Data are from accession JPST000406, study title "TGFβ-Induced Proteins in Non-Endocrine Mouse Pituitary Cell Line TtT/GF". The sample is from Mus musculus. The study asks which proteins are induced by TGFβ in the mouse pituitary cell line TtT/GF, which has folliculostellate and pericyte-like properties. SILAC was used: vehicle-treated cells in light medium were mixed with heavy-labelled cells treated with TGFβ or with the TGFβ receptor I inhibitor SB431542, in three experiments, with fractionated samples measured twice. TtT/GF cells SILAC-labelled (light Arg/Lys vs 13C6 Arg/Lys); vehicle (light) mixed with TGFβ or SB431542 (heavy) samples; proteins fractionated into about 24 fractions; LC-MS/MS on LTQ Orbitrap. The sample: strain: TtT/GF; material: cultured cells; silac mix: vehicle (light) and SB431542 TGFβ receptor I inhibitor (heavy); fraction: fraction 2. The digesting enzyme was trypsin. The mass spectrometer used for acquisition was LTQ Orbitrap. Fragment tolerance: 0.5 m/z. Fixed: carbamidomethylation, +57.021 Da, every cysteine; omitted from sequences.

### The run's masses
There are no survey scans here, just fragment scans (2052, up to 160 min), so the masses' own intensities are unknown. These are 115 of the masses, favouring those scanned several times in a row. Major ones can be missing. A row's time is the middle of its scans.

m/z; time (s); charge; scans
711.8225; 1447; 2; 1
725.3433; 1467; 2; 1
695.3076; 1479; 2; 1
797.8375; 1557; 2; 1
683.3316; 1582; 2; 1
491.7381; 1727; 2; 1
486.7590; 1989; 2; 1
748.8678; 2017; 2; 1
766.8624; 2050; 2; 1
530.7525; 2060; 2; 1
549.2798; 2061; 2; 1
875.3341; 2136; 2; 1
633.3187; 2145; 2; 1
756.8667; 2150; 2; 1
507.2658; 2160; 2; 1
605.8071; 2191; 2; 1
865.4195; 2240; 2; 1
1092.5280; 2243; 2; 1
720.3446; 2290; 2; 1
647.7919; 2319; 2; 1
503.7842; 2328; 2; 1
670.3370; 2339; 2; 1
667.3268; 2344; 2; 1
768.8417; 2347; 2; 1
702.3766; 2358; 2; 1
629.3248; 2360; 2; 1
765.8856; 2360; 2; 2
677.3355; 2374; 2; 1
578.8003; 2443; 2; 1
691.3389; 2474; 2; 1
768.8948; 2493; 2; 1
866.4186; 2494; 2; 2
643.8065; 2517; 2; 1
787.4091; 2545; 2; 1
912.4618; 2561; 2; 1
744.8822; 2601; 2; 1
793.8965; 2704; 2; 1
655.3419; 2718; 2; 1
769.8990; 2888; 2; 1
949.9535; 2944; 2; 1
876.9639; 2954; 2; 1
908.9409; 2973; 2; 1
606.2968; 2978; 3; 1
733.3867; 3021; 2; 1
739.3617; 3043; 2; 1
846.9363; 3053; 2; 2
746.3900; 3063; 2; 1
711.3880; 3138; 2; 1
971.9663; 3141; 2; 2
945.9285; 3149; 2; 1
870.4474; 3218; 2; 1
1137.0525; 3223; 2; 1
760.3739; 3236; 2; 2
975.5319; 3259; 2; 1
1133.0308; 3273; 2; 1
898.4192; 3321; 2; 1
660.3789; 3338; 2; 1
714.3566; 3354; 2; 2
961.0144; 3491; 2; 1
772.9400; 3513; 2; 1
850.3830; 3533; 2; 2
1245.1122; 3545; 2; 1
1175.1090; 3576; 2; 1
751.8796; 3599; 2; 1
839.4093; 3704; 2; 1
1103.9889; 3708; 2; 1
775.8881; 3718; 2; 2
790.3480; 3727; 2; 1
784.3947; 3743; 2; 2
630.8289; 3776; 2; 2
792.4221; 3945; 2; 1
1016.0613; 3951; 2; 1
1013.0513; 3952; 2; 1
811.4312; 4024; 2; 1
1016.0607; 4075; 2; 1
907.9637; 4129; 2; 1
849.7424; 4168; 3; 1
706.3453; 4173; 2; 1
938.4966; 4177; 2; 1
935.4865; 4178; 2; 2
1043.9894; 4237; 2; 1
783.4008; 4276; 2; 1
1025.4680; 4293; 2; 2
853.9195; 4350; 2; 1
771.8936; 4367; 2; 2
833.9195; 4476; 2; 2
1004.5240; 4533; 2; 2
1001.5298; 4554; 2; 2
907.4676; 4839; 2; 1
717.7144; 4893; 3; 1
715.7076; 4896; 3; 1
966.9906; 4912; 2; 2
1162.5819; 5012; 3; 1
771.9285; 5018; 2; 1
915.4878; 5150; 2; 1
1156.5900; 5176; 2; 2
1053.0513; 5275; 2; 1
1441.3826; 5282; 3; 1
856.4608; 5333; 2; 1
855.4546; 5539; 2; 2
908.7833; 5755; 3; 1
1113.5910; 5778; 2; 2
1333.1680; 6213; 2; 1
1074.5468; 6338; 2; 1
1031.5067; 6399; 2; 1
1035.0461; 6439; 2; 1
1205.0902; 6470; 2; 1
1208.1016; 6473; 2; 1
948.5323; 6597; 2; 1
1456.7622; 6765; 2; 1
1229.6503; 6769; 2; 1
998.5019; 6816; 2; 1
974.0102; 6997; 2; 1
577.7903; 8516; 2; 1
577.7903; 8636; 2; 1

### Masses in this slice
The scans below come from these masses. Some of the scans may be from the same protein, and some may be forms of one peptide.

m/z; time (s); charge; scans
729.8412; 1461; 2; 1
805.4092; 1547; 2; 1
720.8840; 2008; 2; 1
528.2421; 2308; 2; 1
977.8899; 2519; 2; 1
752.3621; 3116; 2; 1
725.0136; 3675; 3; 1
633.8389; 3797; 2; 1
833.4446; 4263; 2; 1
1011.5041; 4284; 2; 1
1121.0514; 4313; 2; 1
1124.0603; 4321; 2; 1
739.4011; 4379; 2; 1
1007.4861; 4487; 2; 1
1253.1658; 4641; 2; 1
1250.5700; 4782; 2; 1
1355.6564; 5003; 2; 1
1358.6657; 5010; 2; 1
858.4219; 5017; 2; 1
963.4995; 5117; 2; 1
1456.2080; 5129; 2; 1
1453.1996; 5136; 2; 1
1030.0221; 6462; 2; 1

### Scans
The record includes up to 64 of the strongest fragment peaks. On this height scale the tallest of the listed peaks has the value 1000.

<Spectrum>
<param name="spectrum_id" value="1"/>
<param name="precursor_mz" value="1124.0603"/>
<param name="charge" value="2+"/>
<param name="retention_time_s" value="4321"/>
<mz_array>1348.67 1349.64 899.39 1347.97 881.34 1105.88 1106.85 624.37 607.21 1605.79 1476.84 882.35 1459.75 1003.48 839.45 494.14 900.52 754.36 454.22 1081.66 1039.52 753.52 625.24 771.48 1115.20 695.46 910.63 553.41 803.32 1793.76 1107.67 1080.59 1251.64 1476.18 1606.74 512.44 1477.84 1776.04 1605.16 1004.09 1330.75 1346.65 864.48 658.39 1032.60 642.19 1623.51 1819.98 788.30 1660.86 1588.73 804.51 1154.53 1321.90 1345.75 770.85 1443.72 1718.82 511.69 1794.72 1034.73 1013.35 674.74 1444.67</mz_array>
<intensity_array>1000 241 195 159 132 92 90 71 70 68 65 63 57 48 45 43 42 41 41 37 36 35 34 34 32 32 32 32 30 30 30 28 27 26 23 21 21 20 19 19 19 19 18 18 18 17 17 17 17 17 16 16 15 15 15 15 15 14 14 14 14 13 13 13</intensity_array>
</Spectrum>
Ion assignments: 454.22 -> y3; 553.41 -> y4; 695.46 -> y6; 753.52 -> b6-H2O; 754.36 -> b6-NH3; 771.48 -> b6; 803.32 -> y15 2+; 839.45 -> y8; 881.34 -> b7-H2O; 899.39 -> b7; 900.52 -> b7 M+1; 1003.48 -> y18 2+; 1039.52 -> y10; 1115.20 -> prec-H2O 2+; 1251.64 -> y12; 1348.67 -> y13; 1349.64 -> y13 M+1; 1459.75 -> y14-NH3; 1476.84 -> y14; 1477.84 -> y14 M+1; 1793.76 -> b17; 1794.72 -> b17 M+1
Potential peptides: {"QIWTLEQPPDEAGSAAVCLR(+6)": "firm, 99%"}

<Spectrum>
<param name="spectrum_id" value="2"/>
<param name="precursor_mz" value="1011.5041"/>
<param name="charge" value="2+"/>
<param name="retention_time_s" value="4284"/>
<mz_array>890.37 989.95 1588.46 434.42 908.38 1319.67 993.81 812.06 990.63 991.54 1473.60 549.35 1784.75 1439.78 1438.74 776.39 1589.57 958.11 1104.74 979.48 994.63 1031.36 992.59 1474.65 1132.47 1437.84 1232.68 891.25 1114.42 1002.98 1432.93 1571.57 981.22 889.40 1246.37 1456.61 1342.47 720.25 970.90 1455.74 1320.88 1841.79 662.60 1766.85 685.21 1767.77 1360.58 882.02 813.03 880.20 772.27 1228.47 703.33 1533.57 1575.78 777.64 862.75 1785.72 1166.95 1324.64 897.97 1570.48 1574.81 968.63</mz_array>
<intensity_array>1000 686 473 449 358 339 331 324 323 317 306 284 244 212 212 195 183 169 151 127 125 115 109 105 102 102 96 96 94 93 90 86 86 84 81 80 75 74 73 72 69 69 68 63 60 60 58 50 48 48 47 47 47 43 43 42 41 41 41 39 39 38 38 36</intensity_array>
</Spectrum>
Ion assignments: 434.42 -> y4; 549.35 -> y5; 685.21 -> b7-H2O; 703.33 -> b7; 772.27 -> b8-H2O; 776.39 -> y7; 890.37 -> y8; 891.25 -> y8 M+1; 1031.36 -> b10; 1104.74 -> y10; 1114.42 -> b11-H2O; 1132.47 -> b11; 1228.47 -> b12-H2O; 1232.68 -> y11; 1246.37 -> b12; 1319.67 -> y12; 1342.47 -> b13-H2O; 1360.58 -> b13; 1432.93 -> y13; 1455.74 -> b14-H2O; 1456.61 -> b14-NH3; 1473.60 -> b14; 1474.65 -> b14 M+1; 1570.48 -> b15-H2O; 1571.57 -> b15-NH3; 1588.46 -> b15; 1589.57 -> b15 M+1; 1766.85 -> b17-H2O; 1784.75 -> b17; 1785.72 -> b17 M+1; 1841.79 -> b18
Potential peptides: {"ACADATLSQITNNIDPVGR(+6)": "firm, 99%"}

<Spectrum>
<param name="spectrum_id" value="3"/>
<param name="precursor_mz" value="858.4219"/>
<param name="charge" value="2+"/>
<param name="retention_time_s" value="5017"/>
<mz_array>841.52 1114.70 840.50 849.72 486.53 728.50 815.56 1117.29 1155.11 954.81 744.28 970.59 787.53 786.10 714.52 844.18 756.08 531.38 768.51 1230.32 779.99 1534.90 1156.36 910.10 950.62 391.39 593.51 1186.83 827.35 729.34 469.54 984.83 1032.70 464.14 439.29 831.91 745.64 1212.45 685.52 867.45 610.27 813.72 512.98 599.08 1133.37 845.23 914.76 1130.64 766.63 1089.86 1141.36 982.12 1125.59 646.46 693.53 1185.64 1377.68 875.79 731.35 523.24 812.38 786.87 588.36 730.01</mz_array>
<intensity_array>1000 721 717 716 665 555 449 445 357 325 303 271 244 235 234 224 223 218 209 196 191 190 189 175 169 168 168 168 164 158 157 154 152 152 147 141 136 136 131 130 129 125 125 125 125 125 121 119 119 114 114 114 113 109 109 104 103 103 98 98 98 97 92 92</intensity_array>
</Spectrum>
Ion assignments: 486.53 -> y4; 531.38 -> b6; 593.51 -> y10 2+; 728.50 -> y6; 729.34 -> y6 M+1; 744.28 -> b8-H2O; 841.52 -> y7; 849.72 -> prec-H2O 2+; 954.81 -> y8; 970.59 -> b10-H2O; 1114.70 -> y9; 1117.29 -> b11; 1185.64 -> y10; 1377.68 -> b13
Potential peptides: {"GAGTDEACLIEIFASR(+6)": "firm, 99%"}

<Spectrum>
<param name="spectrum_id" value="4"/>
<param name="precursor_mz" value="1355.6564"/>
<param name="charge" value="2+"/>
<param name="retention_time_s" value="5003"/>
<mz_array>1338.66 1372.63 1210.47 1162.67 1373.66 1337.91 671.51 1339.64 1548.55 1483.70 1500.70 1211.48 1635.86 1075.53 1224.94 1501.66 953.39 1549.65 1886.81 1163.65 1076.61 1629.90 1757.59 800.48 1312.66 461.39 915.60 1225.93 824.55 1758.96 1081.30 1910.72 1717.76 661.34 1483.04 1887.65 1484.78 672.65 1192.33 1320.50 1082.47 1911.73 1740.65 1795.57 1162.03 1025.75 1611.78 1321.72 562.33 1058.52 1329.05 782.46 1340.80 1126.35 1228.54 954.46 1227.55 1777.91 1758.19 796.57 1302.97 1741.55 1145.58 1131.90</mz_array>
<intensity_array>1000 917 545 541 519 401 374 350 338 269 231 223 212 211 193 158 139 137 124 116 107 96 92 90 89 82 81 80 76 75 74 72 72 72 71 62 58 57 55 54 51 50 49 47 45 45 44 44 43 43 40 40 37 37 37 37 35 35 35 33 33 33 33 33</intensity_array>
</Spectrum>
Ion assignments: 461.39 -> y4; 562.33 -> b4; 661.34 -> b5; 671.51 -> y6; 672.65 -> y6 M+1; 782.46 -> y7-H2O; 796.57 -> a6; 800.48 -> y7; 824.55 -> b6; 915.60 -> y8; 953.39 -> b7; 954.46 -> b7 M+1; 1025.75 -> y17 2+; 1058.52 -> y9-NH3; 1075.53 -> y9; 1076.61 -> y9 M+1; 1145.58 -> y10-NH3; 1162.67 -> y10; 1163.65 -> y10 M+1; 1210.47 -> b9; 1211.48 -> b9 M+1; 1224.94 -> y20 2+; 1320.50 -> b10-H2O; 1338.66 -> b10; 1339.64 -> b10 M+1; 1372.63 -> y12; 1373.66 -> y12 M+1; 1483.70 -> y13-NH3; 1484.78 -> y13-NH3 M+1; 1500.70 -> y13; 1501.66 -> y13 M+1; 1548.55 -> b12; 1549.65 -> b12 M+1; 1611.78 -> y14-H2O; 1629.90 -> y14; 1635.86 -> b13; 1757.59 -> y15; 1777.91 -> b14-H2O; 1886.81 -> y16; 1887.65 -> y16 M+1; 1910.72 -> b15; 1911.73 -> b15 M+1
Potential peptides: {"YVWLVYEQEQPLSCDEPILSNK": "firm, 99%"}

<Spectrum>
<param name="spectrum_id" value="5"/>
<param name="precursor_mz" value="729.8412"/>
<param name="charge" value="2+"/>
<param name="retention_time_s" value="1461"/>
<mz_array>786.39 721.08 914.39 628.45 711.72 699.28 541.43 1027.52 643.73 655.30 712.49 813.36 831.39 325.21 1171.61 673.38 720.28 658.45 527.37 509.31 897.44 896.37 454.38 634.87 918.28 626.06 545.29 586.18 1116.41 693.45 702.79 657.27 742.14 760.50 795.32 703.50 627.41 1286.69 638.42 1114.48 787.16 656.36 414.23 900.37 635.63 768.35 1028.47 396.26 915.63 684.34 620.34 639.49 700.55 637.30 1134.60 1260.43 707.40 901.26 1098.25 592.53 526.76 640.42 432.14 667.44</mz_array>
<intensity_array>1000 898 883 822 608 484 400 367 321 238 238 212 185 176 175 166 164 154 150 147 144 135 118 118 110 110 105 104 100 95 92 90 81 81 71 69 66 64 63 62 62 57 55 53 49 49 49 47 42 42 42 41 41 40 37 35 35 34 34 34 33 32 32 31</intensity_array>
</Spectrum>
Ion assignments: 325.21 -> y3; 414.23 -> b5-H2O; 432.14 -> b5; 454.38 -> y4; 527.37 -> b6-H2O; 541.43 -> y5; 545.29 -> b6; 586.18 -> y12 2+; 628.45 -> y6; 634.87 -> y13-H2O 2+; 643.73 -> y13 2+; 655.30 -> b7-H2O; 673.38 -> b7; 699.28 -> y7; 721.08 -> prec-H2O 2+; 760.50 -> b8; 768.35 -> y8-H2O; 786.39 -> y8; 813.36 -> b9-H2O; 831.39 -> b9; 896.37 -> y9-H2O; 897.44 -> y9-NH3; 900.37 -> b10-H2O; 914.39 -> y9; 918.28 -> b10; 1027.52 -> y10; 1028.47 -> y10 M+1; 1114.48 -> y11; 1116.41 -> b12-H2O; 1134.60 -> b12; 1171.61 -> y12; 1260.43 -> b14-H2O; 1286.69 -> y13
Potential peptides: {"TADGSLQSASSEGSR(+6)": "firm, 99%"}

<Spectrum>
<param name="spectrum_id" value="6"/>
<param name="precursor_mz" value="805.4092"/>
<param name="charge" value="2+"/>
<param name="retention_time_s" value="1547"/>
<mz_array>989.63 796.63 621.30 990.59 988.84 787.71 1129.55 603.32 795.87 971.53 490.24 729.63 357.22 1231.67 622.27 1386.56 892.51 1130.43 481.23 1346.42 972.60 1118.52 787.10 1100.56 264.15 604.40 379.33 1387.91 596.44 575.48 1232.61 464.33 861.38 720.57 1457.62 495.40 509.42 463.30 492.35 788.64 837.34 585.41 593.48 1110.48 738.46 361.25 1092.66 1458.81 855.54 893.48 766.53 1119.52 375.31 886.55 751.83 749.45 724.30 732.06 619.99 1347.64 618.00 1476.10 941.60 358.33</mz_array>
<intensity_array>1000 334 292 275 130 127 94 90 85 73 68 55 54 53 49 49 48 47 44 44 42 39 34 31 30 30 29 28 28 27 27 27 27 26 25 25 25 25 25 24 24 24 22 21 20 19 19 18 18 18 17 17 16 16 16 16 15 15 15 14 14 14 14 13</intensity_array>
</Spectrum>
Ion assignments: 264.15 -> b2; 379.33 -> b3; 463.30 -> y4-H2O; 481.23 -> y4; 492.35 -> b4; 495.40 -> y9 2+; 593.48 -> a5; 596.44 -> y5; 603.32 -> b5-H2O; 621.30 -> b5; 622.27 -> b5 M+1; 724.30 -> y6; 738.46 -> y13 2+; 796.63 -> prec-H2O 2+; 886.55 -> b8; 892.51 -> y8; 893.48 -> y8 M+1; 971.53 -> y9-H2O; 989.63 -> y9; 990.59 -> y9 M+1; 1100.56 -> y10-H2O; 1118.52 -> y10; 1119.52 -> y10 M+1; 1129.55 -> b10; 1130.43 -> b10 M+1; 1231.67 -> y11; 1232.61 -> y11 M+1; 1386.56 -> b12
Potential peptides: {"K(+6)EDLEPPAQDQEAK(+6)": "firm, 99%"}

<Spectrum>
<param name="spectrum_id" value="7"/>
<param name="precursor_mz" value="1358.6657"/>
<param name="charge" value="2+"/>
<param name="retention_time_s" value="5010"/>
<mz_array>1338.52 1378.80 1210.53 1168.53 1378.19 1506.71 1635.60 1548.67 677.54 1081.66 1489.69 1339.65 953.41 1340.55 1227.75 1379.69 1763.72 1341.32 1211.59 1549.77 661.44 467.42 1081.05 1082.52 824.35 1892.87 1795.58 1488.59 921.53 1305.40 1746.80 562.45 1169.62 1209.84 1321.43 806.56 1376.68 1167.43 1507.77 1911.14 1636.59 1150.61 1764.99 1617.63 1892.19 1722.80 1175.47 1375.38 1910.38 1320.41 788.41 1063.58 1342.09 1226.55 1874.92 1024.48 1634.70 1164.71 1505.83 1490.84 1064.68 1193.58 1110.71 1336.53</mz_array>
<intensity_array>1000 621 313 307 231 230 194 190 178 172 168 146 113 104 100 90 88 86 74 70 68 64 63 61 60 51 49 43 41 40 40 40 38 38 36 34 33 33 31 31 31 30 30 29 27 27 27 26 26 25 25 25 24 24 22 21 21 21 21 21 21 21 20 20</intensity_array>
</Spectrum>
Compared with scan 4, the neutral mass is about 6.02 Da heavier. Recurring here: that scan's b5, b6, b7, b9, b10 and b12. Moved by the same mass: that scan's y4 to 467.42, y6 to 677.54, y8 to 921.53, y10 to 1168.53, y12 to 1378.80.
Ion assignments: 467.42 -> y4; 661.44 -> b5; 677.54 -> y6; 788.41 -> y7-H2O; 824.35 -> b6; 921.53 -> y8; 953.41 -> b7; 1081.66 -> y9 or b8; 1150.61 -> y10-H2O; 1168.53 -> y10; 1169.62 -> y10 M+1; 1193.58 -> b9-NH3; 1210.53 -> b9; 1211.59 -> b9 M+1; 1227.75 -> y20 2+; 1321.43 -> b10-NH3; 1338.52 -> b10; 1339.65 -> b10 M+1; 1378.80 -> y12; 1379.69 -> y12 M+1; 1488.59 -> y13-H2O; 1489.69 -> y13-NH3; 1490.84 -> y13-NH3 M+1; 1506.71 -> y13; 1507.77 -> y13 M+1; 1548.67 -> b12; 1549.77 -> b12 M+1; 1635.60 -> y14 or b13; 1746.80 -> y15-NH3; 1763.72 -> y15; 1874.92 -> y16-H2O
Potential peptides: {"YVWLVYEQEQPLSCDEPILSNK(+6)": "firm, 99%"}

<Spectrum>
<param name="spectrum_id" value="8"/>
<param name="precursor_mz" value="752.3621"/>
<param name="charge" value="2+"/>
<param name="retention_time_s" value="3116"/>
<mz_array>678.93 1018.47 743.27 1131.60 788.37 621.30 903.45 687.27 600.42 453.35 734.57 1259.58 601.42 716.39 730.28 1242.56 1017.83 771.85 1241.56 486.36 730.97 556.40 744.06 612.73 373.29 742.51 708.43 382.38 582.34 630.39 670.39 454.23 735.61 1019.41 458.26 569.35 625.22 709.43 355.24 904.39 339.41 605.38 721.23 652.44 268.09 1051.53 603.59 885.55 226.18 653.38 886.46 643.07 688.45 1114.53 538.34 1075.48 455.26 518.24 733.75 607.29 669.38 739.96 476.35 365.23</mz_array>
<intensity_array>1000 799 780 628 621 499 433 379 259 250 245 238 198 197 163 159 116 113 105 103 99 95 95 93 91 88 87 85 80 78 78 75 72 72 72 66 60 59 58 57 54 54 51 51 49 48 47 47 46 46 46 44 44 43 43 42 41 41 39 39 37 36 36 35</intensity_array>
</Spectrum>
Ion assignments: 268.09 -> y2; 355.24 -> b3-H2O; 365.23 -> y3-NH3; 373.29 -> b3; 382.38 -> y3; 453.35 -> y4; 454.23 -> y4 M+1; 458.26 -> a4; 486.36 -> b4; 582.34 -> y5-H2O; 600.42 -> y5; 630.39 -> y11 2+; 669.38 -> y6-H2O; 670.39 -> y6-NH3; 678.93 -> y12 2+; 687.27 -> y6; 716.39 -> b6; 743.27 -> prec-H2O 2+; 788.37 -> y7; 885.55 -> y8-H2O; 903.45 -> y8; 1018.47 -> y9; 1019.41 -> y9 M+1; 1051.53 -> b9; 1114.53 -> y10-NH3; 1131.60 -> y10; 1241.56 -> y11-H2O; 1242.56 -> y11-NH3; 1259.58 -> y11
Potential peptides: {"FPQLDDTSFANSR(+6)": "firm, 99%"}

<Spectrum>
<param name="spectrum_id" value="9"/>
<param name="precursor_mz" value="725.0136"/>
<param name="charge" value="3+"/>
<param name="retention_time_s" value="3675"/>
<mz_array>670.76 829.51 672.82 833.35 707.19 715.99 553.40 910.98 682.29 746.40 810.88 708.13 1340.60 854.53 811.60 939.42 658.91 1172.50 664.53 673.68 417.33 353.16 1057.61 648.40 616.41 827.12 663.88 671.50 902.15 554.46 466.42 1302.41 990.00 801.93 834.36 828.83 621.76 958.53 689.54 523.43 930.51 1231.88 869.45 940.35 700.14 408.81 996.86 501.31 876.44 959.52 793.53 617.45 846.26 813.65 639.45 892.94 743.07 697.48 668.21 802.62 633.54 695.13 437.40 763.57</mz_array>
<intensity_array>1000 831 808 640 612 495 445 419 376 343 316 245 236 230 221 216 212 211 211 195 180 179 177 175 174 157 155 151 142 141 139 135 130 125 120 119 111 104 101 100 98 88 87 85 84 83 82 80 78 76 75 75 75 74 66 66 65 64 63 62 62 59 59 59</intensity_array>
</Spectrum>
Ion assignments: 353.16 -> y3; 417.33 -> b8 2+; 501.31 -> b10 2+; 553.40 -> y5; 554.46 -> y5 M+1; 616.41 -> b12 2+; 648.40 -> b6; 663.88 -> b13-H2O 2+; 670.76 -> y12 2+; 672.82 -> b13 2+; 682.29 -> y6; 746.40 -> b14 2+; 763.57 -> y14 2+; 801.93 -> b15-H2O 2+; 810.88 -> b15 2+; 829.51 -> y7; 833.35 -> b8; 834.36 -> b8 M+1; 854.53 -> b16 2+; 910.98 -> b17 2+; 930.51 -> b9 or b18-H2O 2+; 939.42 -> b18 2+; 990.00 -> y18 2+; 996.86 -> b19 2+; 1057.61 -> y9; 1172.50 -> y10; 1340.60 -> y12
Potential peptides: {"GHPDLQGQPADDIFESIGDR(+6)": "firm, 99%"}

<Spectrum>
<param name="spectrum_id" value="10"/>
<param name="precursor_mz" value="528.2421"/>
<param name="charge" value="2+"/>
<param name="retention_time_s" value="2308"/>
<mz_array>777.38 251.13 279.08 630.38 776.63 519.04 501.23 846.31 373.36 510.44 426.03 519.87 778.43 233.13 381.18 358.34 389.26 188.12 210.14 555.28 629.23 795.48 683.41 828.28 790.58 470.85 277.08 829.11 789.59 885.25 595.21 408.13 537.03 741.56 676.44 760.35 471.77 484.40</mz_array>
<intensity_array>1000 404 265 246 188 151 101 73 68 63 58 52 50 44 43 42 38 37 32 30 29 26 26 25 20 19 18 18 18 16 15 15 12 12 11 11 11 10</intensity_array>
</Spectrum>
Ion assignments: 210.14 -> y2; 251.13 -> a2; 279.08 -> b2; 373.36 -> y3; 389.26 -> y6 2+; 426.03 -> b3; 501.23 -> y4; 519.04 -> prec-H2O 2+; 555.28 -> b4; 630.38 -> y5; 683.41 -> b5; 777.38 -> y6; 778.43 -> y6 M+1; 828.28 -> b6-H2O; 846.31 -> b6
Potential peptides: {"DYFEQYGK(+6)": "firm, 99%"}

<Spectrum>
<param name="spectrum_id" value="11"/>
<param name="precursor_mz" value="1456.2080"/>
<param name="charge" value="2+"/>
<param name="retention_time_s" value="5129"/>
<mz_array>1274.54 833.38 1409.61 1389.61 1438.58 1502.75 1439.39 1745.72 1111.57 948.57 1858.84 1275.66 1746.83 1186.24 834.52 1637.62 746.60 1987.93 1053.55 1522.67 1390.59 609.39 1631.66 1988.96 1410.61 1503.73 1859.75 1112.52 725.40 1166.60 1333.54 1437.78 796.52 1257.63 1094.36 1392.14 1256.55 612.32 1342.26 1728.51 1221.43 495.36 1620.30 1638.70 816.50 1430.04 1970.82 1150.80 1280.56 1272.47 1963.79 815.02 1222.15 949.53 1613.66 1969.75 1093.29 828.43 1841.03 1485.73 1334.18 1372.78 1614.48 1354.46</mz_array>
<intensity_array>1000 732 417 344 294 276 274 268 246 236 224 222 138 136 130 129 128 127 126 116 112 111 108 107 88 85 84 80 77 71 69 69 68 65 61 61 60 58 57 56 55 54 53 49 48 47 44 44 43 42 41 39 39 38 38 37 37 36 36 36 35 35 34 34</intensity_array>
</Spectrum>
Ion assignments: 495.36 -> y4; 609.39 -> y5; 612.32 -> b6; 725.40 -> b7; 746.60 -> y6; 796.52 -> b8; 833.38 -> y7; 834.52 -> y7 M+1; 948.57 -> y8; 949.53 -> y8 M+1; 1053.55 -> b10; 1111.57 -> y9; 1112.52 -> y9 M+1; 1150.80 -> y19 2+; 1166.60 -> b11; 1186.24 -> y20 2+; 1256.55 -> y10-H2O; 1257.63 -> y10-NH3; 1274.54 -> y10; 1275.66 -> y10 M+1; 1280.56 -> b12; 1342.26 -> y23 2+; 1389.61 -> y11; 1390.59 -> y11 M+1; 1409.61 -> b13; 1410.61 -> b13 M+1; 1485.73 -> y12-NH3; 1502.75 -> y12; 1503.73 -> y12 M+1; 1522.67 -> b14; 1613.66 -> y13-H2O; 1614.48 -> y13-H2O M+1; 1631.66 -> y13; 1637.62 -> b15; 1638.70 -> b15 M+1; 1745.72 -> y14; 1746.83 -> y14 M+1; 1841.03 -> y15-H2O; 1858.84 -> y15; 1859.75 -> y15 M+1; 1963.79 -> b17; 1969.75 -> y16-H2O; 1987.93 -> y16; 1988.96 -> y16 M+1
Potential peptides: {"VEQIAAIAQELNELDYYDSHNVNTR(+6)": "firm, 99%"}

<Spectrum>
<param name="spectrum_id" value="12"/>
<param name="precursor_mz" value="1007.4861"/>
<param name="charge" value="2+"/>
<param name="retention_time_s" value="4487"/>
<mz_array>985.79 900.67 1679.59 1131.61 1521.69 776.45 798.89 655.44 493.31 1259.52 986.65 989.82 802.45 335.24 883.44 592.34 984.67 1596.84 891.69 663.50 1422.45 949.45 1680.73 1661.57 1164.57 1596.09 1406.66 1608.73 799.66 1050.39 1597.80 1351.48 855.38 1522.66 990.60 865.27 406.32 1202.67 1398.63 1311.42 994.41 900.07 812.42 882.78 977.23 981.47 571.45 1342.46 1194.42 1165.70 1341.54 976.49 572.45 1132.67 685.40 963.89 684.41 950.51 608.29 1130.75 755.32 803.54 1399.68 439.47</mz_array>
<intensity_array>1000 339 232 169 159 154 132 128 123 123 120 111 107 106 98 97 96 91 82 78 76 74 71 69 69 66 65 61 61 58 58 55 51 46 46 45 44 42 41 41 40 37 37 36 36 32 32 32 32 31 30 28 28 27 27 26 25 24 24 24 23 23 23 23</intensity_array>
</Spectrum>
Ion assignments: 335.24 -> y3; 406.32 -> y4; 493.31 -> y5; 592.34 -> y6; 608.29 -> b5; 663.50 -> y7; 755.32 -> b6; 776.45 -> y8; 812.42 -> b7; 855.38 -> a8; 865.27 -> b8-H2O; 883.44 -> b8; 994.41 -> b9-H2O; 1131.61 -> y11; 1132.67 -> y11 M+1; 1202.67 -> y12; 1259.52 -> y13; 1351.48 -> b12; 1406.66 -> y14; 1521.69 -> b14; 1522.66 -> b14 M+1; 1608.73 -> b15; 1679.59 -> b16; 1680.73 -> b16 M+1
Potential peptides: {"AFMEEFGAEPELAVSAPGR(+6)": "firm, 99%"}

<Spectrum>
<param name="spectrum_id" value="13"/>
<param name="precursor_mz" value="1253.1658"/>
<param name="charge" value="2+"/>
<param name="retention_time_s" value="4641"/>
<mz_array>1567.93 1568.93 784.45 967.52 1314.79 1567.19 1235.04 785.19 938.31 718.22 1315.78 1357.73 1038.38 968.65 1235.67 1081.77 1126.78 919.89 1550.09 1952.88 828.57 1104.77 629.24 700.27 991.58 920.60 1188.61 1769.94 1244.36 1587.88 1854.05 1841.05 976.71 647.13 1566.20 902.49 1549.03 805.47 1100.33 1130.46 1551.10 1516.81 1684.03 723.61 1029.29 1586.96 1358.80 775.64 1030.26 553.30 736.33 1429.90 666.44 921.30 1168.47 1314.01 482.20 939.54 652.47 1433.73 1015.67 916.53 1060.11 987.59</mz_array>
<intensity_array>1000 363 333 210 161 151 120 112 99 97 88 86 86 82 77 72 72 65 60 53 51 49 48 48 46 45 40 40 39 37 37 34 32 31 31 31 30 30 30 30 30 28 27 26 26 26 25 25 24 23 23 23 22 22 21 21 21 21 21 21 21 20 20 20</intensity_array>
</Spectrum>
Ion assignments: 482.20 -> y4; 553.30 -> y5; 647.13 -> b6-H2O; 652.47 -> y6; 718.22 -> b7-H2O; 736.33 -> b7; 784.45 -> y14 2+; 902.49 -> y9-NH3; 938.31 -> b9; 1038.38 -> y19 2+; 1081.77 -> y10; 1130.46 -> b11-H2O; 1188.61 -> y22 2+; 1357.73 -> y12; 1358.80 -> y12 M+1; 1567.93 -> y14; 1568.93 -> y14 M+1; 1769.94 -> y16; 1841.05 -> y17; 1854.05 -> b17; 1952.88 -> b18
Potential peptides: {"EATESFASDPILYR(+6)PVAVALDTK(+6)": "firm, 99%"}

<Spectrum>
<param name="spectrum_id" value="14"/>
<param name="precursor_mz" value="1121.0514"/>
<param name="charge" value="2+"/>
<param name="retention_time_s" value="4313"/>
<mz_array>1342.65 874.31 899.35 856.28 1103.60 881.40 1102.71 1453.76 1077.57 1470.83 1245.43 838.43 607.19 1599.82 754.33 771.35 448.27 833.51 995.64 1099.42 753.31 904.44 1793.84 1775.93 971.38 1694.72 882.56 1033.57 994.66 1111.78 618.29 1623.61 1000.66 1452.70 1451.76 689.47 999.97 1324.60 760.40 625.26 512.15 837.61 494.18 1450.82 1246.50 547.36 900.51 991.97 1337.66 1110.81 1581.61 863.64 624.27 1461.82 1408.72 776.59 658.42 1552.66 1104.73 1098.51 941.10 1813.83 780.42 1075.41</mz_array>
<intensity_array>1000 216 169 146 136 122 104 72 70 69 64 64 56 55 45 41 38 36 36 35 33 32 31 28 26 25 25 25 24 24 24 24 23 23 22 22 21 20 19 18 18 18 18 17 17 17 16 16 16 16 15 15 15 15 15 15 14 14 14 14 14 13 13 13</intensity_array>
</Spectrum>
Relative to scan 1, the neutral mass is about 6.02 Da lighter. The peaks in common include that scan's b6, b7 and b17. Moved by the same mass: scan 1's y3 to 448.27, y6 to 689.47, y8 to 833.51, y10 to 1033.57, y12 to 1245.43.
Ion assignments: 448.27 -> y3; 618.29 -> y5; 689.47 -> y6; 753.31 -> b6-H2O; 754.33 -> b6-NH3; 771.35 -> b6; 833.51 -> y8; 881.40 -> b7-H2O; 899.35 -> b7; 900.51 -> b7 M+1; 904.44 -> y9; 1000.66 -> y18 2+; 1033.57 -> y10; 1245.43 -> y12; 1246.50 -> y12 M+1; 1324.60 -> y13-H2O; 1337.66 -> b11; 1342.65 -> y13; 1452.70 -> y14-H2O; 1453.76 -> y14-NH3; 1470.83 -> y14; 1599.82 -> y15; 1623.61 -> b15; 1775.93 -> b17-H2O; 1793.84 -> b17
Potential peptides: {"QIWTLEQPPDEAGSAAVCLR": "firm, 99%"}

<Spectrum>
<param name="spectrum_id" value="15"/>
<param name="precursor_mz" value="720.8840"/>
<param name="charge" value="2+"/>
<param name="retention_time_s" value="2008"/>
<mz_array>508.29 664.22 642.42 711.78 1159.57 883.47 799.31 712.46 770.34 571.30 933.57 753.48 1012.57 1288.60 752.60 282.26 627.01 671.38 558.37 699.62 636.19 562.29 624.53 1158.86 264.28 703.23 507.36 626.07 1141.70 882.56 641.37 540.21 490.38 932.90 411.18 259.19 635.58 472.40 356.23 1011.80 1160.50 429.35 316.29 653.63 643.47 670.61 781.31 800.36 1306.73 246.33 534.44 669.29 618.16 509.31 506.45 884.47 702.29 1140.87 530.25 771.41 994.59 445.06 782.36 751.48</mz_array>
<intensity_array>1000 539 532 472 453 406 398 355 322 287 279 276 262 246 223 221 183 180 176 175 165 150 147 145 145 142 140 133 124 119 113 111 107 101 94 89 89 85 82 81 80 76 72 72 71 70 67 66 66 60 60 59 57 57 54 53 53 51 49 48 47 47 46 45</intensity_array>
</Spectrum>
Ion assignments: 264.28 -> y2-H2O; 282.26 -> y2; 411.18 -> y3 or b4-H2O; 429.35 -> b4; 490.38 -> y4-H2O; 508.29 -> y4; 509.31 -> y4 M+1; 530.25 -> a5; 540.21 -> b5-H2O; 558.37 -> b5; 571.30 -> y9 2+ or b10-H2O 2+; 624.53 -> y5-H2O; 627.01 -> y10-H2O 2+; 642.42 -> y5; 643.47 -> y5 M+1; 664.22 -> y11 2+; 671.38 -> b6; 711.78 -> prec-H2O 2+; 753.48 -> y6-NH3; 770.34 -> y6; 781.31 -> b7-H2O; 799.31 -> b7; 800.36 -> b7 M+1; 883.47 -> y7; 884.47 -> y7 M+1; 933.57 -> b8; 994.59 -> y8-H2O; 1012.57 -> y8 or b9-H2O; 1141.70 -> y9; 1159.57 -> b10; 1160.50 -> b10 M+1; 1288.60 -> b11
Potential peptides: {"IGEEEIQK(+6)PEEK(+6)": "firm, 99%"}

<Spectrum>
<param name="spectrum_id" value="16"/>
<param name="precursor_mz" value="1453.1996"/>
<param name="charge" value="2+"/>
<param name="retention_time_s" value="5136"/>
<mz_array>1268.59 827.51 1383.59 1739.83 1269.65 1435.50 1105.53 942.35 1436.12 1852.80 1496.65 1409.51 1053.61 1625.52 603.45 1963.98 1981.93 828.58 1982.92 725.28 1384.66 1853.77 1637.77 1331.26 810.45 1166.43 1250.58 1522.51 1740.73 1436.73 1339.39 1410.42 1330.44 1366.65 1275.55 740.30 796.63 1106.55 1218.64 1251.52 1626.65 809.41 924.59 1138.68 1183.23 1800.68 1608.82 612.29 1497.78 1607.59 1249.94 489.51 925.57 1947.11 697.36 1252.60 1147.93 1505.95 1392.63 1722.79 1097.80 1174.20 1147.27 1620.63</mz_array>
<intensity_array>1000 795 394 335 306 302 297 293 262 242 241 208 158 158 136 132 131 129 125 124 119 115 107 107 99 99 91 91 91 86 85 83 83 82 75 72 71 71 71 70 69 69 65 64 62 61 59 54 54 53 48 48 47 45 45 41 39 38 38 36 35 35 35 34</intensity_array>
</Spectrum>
Relative to scan 11, the neutral mass is about 6.02 Da lighter. Shared peaks include that scan's b6, b7, b8, b10, b11, b13, b15 and b17. Moved by the same mass: that scan's y4 to 489.51, y5 to 603.45, y6 to 740.30, y7 to 827.51, y8 to 942.35.
Ion assignments: 489.51 -> y4; 603.45 -> y5; 612.29 -> b6; 697.36 -> a7; 725.28 -> b7; 740.30 -> y6; 796.63 -> b8; 809.41 -> y7-H2O; 810.45 -> y7-NH3; 827.51 -> y7; 828.58 -> y7 M+1; 924.59 -> b9; 925.57 -> b9 M+1; 942.35 -> y8; 1053.61 -> b10; 1105.53 -> y9; 1106.55 -> y9 M+1; 1138.68 -> a11; 1166.43 -> b11; 1174.20 -> y20-H2O 2+; 1183.23 -> y20 2+; 1218.64 -> y21 2+; 1250.58 -> y10-H2O; 1268.59 -> y10; 1269.65 -> y10 M+1; 1330.44 -> y23-H2O 2+; 1339.39 -> y23 2+; 1383.59 -> y11; 1384.66 -> y11 M+1; 1392.63 -> b13-NH3; 1409.51 -> b13; 1410.42 -> b13 M+1; 1496.65 -> y12; 1497.78 -> y12 M+1; 1505.95 -> b14-NH3; 1607.59 -> y13-H2O; 1608.82 -> y13-NH3; 1620.63 -> b15-NH3; 1625.52 -> y13; 1626.65 -> y13 M+1; 1637.77 -> b15; 1722.79 -> y14-NH3; 1739.83 -> y14; 1740.73 -> y14 M+1; 1800.68 -> b16; 1852.80 -> y15; 1853.77 -> y15 M+1; 1947.11 -> b17-NH3; 1963.98 -> b17; 1981.93 -> y16; 1982.92 -> y16 M+1
Potential peptides: {"VEQIAAIAQELNELDYYDSHNVNTR": "firm, 99%"}

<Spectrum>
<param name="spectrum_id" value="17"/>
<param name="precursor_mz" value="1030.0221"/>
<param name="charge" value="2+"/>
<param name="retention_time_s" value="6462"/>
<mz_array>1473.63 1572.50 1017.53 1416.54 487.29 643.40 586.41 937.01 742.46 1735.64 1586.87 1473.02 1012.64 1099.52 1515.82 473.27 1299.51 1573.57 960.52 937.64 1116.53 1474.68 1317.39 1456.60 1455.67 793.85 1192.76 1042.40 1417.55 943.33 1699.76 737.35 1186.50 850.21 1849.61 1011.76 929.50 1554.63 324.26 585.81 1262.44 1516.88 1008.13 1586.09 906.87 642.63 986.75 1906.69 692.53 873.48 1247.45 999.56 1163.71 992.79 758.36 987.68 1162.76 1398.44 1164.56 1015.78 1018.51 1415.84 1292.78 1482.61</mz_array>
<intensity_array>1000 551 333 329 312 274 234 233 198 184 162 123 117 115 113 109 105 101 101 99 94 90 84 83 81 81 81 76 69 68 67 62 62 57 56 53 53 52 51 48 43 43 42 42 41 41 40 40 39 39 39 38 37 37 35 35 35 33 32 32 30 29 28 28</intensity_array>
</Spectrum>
Ion assignments: 324.26 -> y3; 473.27 -> b4; 487.29 -> y4; 586.41 -> y5 or b5; 643.40 -> y6; 737.35 -> y14 2+; 742.46 -> y7; 793.85 -> y15 2+; 873.48 -> y8; 943.33 -> b8; 960.52 -> y9; 999.56 -> y10-H2O; 1017.53 -> y10; 1018.51 -> y10 M+1; 1042.40 -> b9; 1099.52 -> b10; 1116.53 -> y11; 1186.50 -> b11; 1247.45 -> y12; 1299.51 -> b12-H2O; 1317.39 -> b12; 1416.54 -> b13; 1417.55 -> b13 M+1; 1455.67 -> b14-H2O or y14-H2O; 1473.63 -> y14; 1474.68 -> y14 M+1; 1554.63 -> b15-H2O; 1572.50 -> b15; 1573.57 -> b15 M+1; 1586.87 -> y15; 1699.76 -> y16; 1735.64 -> b16
Potential peptides: {"DMIILPEMVGSMVGVYNGK(+6)": "firm, 99%"}

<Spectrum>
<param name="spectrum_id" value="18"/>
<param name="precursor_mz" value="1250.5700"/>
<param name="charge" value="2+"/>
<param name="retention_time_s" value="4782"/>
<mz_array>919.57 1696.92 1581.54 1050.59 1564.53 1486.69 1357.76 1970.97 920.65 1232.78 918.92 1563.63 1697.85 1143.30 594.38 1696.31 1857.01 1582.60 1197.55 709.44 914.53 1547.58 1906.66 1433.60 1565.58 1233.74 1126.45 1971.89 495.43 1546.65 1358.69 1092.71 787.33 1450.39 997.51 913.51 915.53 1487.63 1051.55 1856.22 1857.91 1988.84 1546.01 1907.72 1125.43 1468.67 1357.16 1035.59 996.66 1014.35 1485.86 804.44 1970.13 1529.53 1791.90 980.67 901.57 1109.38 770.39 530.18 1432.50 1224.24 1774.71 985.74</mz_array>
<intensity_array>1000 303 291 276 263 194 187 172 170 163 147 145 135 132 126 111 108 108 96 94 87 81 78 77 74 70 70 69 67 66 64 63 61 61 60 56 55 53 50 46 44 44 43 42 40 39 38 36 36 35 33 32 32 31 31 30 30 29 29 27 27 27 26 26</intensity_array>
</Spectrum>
Ion assignments: 495.43 -> y4; 530.18 -> b5; 594.38 -> y5; 709.44 -> y6; 787.33 -> b7-NH3; 919.57 -> y8; 920.65 -> y8 M+1; 996.66 -> b9-H2O; 997.51 -> b9-NH3; 1014.35 -> b9; 1035.59 -> y17 2+; 1050.59 -> y9; 1051.55 -> y9 M+1; 1092.71 -> y18 2+; 1125.43 -> b10-H2O; 1126.45 -> b10-NH3; 1143.30 -> y19 2+; 1197.55 -> y10; 1357.76 -> y11; 1358.69 -> y11 M+1; 1432.50 -> b12-H2O; 1433.60 -> b12-NH3; 1468.67 -> y12-H2O; 1486.69 -> y12; 1487.63 -> y12 M+1; 1563.63 -> b13-H2O; 1564.53 -> b13-NH3; 1565.58 -> b13-NH3 M+1; 1581.54 -> b13; 1582.60 -> b13 M+1; 1696.92 -> y14; 1697.85 -> y14 M+1; 1774.71 -> b15-NH3; 1791.90 -> b15; 1857.01 -> y15; 1857.91 -> y15 M+1; 1970.97 -> y16; 1971.89 -> y16 M+1; 1988.84 -> b17-NH3
Potential peptides: {"TNTNVNCPIECFMPLDVQADR(+6)": "firm, 99%"}

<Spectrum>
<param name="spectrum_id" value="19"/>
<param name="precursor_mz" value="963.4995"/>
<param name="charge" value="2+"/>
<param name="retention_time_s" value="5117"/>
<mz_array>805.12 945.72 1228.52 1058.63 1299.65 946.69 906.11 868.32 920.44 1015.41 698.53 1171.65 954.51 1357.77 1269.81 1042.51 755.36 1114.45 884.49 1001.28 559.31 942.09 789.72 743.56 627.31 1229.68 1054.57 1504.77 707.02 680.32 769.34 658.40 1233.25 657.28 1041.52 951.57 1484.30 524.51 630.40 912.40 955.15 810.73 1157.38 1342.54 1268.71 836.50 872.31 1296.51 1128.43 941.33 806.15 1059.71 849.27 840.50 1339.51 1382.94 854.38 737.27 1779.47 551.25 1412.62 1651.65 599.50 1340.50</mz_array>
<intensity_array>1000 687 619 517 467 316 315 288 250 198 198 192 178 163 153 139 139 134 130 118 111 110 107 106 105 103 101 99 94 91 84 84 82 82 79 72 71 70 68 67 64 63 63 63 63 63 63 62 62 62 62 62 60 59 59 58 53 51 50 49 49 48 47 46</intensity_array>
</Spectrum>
Ion assignments: 524.51 -> y4; 551.25 -> b5-H2O; 680.32 -> b6-NH3; 769.34 -> y6; 884.49 -> y7; 954.51 -> prec-H2O 2+; 1015.41 -> y8; 1042.51 -> b9; 1128.43 -> y9; 1339.51 -> y11-H2O; 1340.50 -> y11-H2O M+1; 1357.77 -> y11
Potential peptides: {"ELVQVQTLMDNMTLER(+6)": "fair, 75%"}

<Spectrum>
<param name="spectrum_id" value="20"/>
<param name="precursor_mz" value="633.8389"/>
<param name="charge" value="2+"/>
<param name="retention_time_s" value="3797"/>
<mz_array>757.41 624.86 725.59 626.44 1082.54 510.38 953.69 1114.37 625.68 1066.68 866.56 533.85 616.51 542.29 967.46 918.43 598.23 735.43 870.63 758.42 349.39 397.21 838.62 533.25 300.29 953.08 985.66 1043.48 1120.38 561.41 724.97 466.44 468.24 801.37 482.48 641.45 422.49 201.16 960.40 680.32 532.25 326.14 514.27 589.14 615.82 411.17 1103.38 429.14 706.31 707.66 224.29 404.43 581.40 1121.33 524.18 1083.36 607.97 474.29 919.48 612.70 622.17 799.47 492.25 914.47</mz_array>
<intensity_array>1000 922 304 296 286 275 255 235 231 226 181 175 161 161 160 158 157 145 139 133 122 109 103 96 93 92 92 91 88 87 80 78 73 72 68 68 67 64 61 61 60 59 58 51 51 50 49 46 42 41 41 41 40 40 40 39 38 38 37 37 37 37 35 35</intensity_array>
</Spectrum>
Ion assignments: 201.16 -> b2; 224.29 -> y2; 429.14 -> b4; 466.44 -> y4; 533.85 -> y9 2+; 542.29 -> b5; 624.86 -> prec-H2O 2+; 626.44 -> y5; 641.45 -> b6; 725.59 -> y6; 801.37 -> b7; 838.62 -> y7; 953.69 -> y8; 1043.48 -> b9; 1066.68 -> y9
Potential peptides: {"AEIDLVCELAK(+6)": "firm, 99%"}

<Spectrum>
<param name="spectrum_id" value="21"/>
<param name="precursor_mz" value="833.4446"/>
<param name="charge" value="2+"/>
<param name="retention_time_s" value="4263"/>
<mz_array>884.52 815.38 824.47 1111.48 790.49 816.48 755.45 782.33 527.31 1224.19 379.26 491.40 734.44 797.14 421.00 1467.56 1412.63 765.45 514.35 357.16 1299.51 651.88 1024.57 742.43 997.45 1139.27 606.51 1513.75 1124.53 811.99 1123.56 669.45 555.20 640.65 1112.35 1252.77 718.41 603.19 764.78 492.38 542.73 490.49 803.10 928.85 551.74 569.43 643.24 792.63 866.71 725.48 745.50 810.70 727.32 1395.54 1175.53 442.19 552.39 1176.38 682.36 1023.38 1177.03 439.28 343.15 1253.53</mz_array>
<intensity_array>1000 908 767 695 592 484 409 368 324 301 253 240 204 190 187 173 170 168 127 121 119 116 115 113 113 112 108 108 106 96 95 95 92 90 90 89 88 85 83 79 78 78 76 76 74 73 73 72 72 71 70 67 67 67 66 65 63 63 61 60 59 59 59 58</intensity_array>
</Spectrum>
Ion assignments: 442.19 -> b4; 527.31 -> y4; 555.20 -> b5; 669.45 -> b6; 725.48 -> y12-H2O 2+; 734.44 -> y12 2+; 755.45 -> y6; 765.45 -> b7-NH3; 782.33 -> b7; 824.47 -> prec-H2O 2+; 884.52 -> y7; 997.45 -> y8; 1111.48 -> y9; 1112.35 -> y9 M+1; 1139.27 -> b10; 1224.19 -> y10; 1299.51 -> b11; 1395.54 -> b12-NH3; 1412.63 -> b12; 1467.56 -> y12; 1513.75 -> b13
Potential peptides: {"VVNEINIEDLCLTK(+6)": "firm, 99%"}

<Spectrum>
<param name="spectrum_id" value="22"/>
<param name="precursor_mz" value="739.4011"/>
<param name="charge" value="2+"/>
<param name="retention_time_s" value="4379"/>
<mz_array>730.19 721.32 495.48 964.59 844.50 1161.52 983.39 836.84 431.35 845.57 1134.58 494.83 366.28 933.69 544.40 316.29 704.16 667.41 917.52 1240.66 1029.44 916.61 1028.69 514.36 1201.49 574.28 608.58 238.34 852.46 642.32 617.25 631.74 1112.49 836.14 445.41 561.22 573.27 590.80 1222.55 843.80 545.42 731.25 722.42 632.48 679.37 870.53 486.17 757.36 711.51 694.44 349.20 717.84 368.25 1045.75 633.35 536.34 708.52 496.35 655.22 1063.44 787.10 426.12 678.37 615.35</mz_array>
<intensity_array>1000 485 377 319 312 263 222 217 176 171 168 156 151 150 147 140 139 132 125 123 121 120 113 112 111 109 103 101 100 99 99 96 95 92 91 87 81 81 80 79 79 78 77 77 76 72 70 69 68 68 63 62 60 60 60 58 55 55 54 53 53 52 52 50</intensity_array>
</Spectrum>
Ion assignments: 238.34 -> y2; 316.29 -> a3; 349.20 -> y3-NH3; 366.28 -> y3; 495.48 -> y4; 514.36 -> b5; 608.58 -> y5; 632.48 -> y11 2+; 642.32 -> b6; 721.32 -> y6; 722.42 -> y6 M+1; 730.19 -> prec-H2O 2+; 757.36 -> b7; 852.46 -> b8-H2O; 870.53 -> b8; 964.59 -> y8; 983.39 -> b9; 1045.75 -> y9-H2O; 1063.44 -> y9; 1112.49 -> b10; 1134.58 -> y10; 1222.55 -> b11-H2O; 1240.66 -> b11
Potential peptides: {"TLEAVQDLLEQGR(+6)": "firm, 99%"}

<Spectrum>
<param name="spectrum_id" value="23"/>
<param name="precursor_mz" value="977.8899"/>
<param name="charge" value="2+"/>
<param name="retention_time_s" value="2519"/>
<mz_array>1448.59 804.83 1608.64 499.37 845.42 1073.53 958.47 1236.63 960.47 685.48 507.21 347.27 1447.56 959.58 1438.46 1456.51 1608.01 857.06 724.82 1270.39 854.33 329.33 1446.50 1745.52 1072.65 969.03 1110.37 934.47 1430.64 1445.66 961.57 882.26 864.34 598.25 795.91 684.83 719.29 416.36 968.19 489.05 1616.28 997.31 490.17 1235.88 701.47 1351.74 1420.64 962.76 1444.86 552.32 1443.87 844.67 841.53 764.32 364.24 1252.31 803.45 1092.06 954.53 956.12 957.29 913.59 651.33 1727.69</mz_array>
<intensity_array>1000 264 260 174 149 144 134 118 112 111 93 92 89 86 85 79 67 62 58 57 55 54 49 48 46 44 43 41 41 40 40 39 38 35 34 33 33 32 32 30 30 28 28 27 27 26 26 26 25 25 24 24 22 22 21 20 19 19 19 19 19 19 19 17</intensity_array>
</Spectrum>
Ion assignments: 329.33 -> b3-H2O; 347.27 -> b3; 489.05 -> b4-H2O; 499.37 -> y4; 507.21 -> b4; 598.25 -> y5; 685.48 -> y6; 701.47 -> b6-H2O; 719.29 -> b6; 724.82 -> y12 2+; 804.83 -> y13 2+; 845.42 -> y7; 864.34 -> b7-H2O; 882.26 -> b7; 958.47 -> y8; 959.58 -> y8 M+1; 969.03 -> prec-H2O 2+; 997.31 -> b8; 1073.53 -> y9; 1110.37 -> b9; 1236.63 -> y10; 1270.39 -> b10; 1351.74 -> y11; 1430.64 -> y12-H2O; 1438.46 -> b12-H2O; 1448.59 -> y12; 1456.51 -> b12; 1608.64 -> y13; 1727.69 -> b14-H2O; 1745.52 -> b14
Potential peptides: {"CSVCPDYDLCSVCEGK(+6)": "firm, 98%"}

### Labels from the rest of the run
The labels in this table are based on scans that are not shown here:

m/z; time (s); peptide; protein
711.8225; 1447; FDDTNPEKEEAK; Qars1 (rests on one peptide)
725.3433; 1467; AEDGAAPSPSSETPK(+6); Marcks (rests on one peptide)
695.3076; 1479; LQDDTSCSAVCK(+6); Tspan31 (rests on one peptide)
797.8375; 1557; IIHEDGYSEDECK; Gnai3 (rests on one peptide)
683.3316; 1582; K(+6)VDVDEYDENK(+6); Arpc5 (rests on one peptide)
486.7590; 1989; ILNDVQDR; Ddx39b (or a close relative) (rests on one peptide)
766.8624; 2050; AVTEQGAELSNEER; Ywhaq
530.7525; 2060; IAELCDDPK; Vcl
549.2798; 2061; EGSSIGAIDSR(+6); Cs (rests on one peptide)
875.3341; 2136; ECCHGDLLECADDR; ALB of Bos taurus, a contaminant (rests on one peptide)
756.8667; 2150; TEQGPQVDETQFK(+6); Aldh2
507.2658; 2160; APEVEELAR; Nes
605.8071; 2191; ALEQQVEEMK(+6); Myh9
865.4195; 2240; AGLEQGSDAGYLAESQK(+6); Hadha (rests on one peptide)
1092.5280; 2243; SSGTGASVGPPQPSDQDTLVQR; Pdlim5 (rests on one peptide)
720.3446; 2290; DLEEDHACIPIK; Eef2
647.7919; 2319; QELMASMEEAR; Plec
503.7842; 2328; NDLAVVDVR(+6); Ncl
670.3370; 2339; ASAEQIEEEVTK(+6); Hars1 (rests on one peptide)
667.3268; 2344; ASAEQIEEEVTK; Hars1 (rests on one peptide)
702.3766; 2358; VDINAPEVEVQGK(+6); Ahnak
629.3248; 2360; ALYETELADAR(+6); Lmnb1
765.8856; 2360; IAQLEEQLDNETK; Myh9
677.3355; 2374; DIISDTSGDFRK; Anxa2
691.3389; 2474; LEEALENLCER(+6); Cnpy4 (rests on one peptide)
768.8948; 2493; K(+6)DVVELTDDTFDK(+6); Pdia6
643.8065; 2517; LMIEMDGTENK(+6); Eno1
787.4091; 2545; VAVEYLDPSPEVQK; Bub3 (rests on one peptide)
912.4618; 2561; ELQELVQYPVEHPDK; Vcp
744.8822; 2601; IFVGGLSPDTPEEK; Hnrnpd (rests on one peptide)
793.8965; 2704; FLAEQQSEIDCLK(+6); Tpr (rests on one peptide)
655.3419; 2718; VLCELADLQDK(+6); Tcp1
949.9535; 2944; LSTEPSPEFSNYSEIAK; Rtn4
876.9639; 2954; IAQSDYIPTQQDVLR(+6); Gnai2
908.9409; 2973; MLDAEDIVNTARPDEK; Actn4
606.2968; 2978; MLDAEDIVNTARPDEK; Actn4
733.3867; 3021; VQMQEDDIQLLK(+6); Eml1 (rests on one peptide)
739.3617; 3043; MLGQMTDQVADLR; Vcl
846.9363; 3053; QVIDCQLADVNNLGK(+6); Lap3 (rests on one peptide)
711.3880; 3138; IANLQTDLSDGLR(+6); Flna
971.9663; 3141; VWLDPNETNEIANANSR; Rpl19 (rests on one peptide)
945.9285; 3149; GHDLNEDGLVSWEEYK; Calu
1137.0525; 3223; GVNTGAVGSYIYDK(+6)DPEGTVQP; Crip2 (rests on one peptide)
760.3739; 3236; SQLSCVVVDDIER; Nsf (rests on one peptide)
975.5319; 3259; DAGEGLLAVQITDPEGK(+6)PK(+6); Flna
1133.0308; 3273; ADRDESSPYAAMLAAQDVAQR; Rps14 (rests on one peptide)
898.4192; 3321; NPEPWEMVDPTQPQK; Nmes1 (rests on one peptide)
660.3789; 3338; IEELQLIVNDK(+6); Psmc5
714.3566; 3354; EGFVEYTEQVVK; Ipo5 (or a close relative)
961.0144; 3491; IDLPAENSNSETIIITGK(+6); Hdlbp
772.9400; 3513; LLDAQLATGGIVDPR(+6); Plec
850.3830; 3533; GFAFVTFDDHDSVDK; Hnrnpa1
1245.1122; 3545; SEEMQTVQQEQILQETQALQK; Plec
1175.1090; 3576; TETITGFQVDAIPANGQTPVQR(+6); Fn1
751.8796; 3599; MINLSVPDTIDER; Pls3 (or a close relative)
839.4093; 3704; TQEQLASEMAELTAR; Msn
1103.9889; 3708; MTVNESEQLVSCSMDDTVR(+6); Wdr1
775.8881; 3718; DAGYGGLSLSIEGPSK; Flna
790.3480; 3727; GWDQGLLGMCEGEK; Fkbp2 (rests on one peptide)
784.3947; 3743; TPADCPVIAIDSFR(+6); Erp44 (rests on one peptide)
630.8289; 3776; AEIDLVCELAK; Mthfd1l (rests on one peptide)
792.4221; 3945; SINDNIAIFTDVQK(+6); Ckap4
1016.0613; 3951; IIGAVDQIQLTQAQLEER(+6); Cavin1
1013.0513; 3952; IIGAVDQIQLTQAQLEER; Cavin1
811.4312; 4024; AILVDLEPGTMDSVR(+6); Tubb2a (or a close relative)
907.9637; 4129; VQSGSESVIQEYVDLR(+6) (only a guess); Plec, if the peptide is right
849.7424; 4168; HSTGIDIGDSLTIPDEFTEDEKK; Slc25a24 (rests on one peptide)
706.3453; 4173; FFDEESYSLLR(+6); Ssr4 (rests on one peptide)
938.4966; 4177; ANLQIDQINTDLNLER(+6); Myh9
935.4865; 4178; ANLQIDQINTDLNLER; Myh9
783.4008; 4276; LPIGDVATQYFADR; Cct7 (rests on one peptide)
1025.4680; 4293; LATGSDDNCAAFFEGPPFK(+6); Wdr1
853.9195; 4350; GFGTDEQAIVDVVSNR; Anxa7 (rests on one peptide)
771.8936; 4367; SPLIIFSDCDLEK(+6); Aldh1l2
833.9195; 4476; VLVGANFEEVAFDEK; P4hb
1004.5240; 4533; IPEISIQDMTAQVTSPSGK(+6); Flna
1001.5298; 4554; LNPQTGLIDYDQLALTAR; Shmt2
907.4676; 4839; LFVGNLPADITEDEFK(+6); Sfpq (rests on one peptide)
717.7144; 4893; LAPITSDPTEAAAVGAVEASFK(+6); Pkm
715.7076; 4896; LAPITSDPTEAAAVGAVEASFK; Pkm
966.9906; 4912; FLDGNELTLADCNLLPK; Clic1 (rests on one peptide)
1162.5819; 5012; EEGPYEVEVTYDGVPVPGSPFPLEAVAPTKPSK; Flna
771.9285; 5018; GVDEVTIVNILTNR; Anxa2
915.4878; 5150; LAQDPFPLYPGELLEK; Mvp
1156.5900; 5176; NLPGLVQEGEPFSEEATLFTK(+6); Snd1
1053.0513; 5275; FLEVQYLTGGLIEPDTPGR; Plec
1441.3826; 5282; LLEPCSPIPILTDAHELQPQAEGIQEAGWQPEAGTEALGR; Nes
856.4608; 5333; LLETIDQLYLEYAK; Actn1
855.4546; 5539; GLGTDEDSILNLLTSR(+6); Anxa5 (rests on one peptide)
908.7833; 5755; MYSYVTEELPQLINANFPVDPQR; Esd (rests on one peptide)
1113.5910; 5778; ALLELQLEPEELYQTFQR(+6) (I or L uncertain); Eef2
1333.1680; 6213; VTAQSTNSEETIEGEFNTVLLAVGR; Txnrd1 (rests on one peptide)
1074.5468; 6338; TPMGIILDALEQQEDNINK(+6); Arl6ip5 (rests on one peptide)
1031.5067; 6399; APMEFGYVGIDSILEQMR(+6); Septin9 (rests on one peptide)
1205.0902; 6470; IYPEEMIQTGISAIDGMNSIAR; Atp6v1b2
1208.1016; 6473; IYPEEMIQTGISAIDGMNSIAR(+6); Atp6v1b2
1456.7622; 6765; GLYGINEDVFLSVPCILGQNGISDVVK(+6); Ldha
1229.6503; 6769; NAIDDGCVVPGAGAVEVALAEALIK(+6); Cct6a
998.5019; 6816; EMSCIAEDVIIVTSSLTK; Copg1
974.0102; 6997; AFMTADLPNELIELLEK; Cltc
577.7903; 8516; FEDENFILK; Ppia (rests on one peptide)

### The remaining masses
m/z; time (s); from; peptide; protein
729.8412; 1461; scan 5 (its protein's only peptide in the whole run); TADGSLQSASSEGSR(+6); Fmr1 (rests on one peptide)
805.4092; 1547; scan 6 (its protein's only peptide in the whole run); K(+6)EDLEPPAQDQEAK(+6); Sncg (rests on one peptide)
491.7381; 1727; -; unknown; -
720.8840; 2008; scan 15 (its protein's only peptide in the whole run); IGEEEIQK(+6)PEEK(+6); Sf3a1 (rests on one peptide)
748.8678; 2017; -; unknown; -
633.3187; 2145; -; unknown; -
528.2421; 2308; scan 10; DYFEQYGK(+6); Hnrnpa1
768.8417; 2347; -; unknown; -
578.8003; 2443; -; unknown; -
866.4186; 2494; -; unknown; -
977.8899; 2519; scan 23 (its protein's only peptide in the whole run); CSVCPDYDLCSVCEGK(+6); Sqstm1 (rests on one peptide)
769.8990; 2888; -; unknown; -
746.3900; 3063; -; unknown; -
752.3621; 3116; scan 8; FPQLDDTSFANSR(+6); Fasn
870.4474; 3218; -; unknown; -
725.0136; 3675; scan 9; GHPDLQGQPADDIFESIGDR(+6); Lman1
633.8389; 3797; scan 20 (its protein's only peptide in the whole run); AEIDLVCELAK(+6); Mthfd1l (rests on one peptide)
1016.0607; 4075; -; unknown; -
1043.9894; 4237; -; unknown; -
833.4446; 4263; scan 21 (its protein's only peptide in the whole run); VVNEINIEDLCLTK(+6); Cisd2 (rests on one peptide)
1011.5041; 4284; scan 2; ACADATLSQITNNIDPVGR(+6); Gnb1
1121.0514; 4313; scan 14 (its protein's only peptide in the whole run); QIWTLEQPPDEAGSAAVCLR; Fscn1 (rests on one peptide)
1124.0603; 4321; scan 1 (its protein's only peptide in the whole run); QIWTLEQPPDEAGSAAVCLR(+6); Fscn1 (rests on one peptide)
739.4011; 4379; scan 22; TLEAVQDLLEQGR(+6); Fasn
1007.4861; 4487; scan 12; AFMEEFGAEPELAVSAPGR(+6); Galk1
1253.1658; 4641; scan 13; EATESFASDPILYR(+6)PVAVALDTK(+6); Pkm
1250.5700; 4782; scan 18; TNTNVNCPIECFMPLDVQADR(+6); Fn1
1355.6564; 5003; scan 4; YVWLVYEQEQPLSCDEPILSNK; Pebp1
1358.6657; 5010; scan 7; YVWLVYEQEQPLSCDEPILSNK(+6); Pebp1
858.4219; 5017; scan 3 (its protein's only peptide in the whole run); GAGTDEACLIEIFASR(+6); Anxa11 (rests on one peptide)
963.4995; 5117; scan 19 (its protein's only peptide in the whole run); ELVQVQTLMDNMTLER(+6) (uncertain); Eea1, if the peptide is right (rests on one peptide)
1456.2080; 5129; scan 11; VEQIAAIAQELNELDYYDSHNVNTR(+6); Actn4
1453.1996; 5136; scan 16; VEQIAAIAQELNELDYYDSHNVNTR; Actn4
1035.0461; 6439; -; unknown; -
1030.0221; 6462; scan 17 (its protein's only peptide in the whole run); DMIILPEMVGSMVGVYNGK(+6); Rps15 (rests on one peptide)
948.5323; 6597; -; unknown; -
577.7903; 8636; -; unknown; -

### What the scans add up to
- Scans 8 and 22: 2 peptides of Fatty acid synthase (Fasn, P19096). These scans cover residues 430-442 and 1705-1717 of its 2504 residues.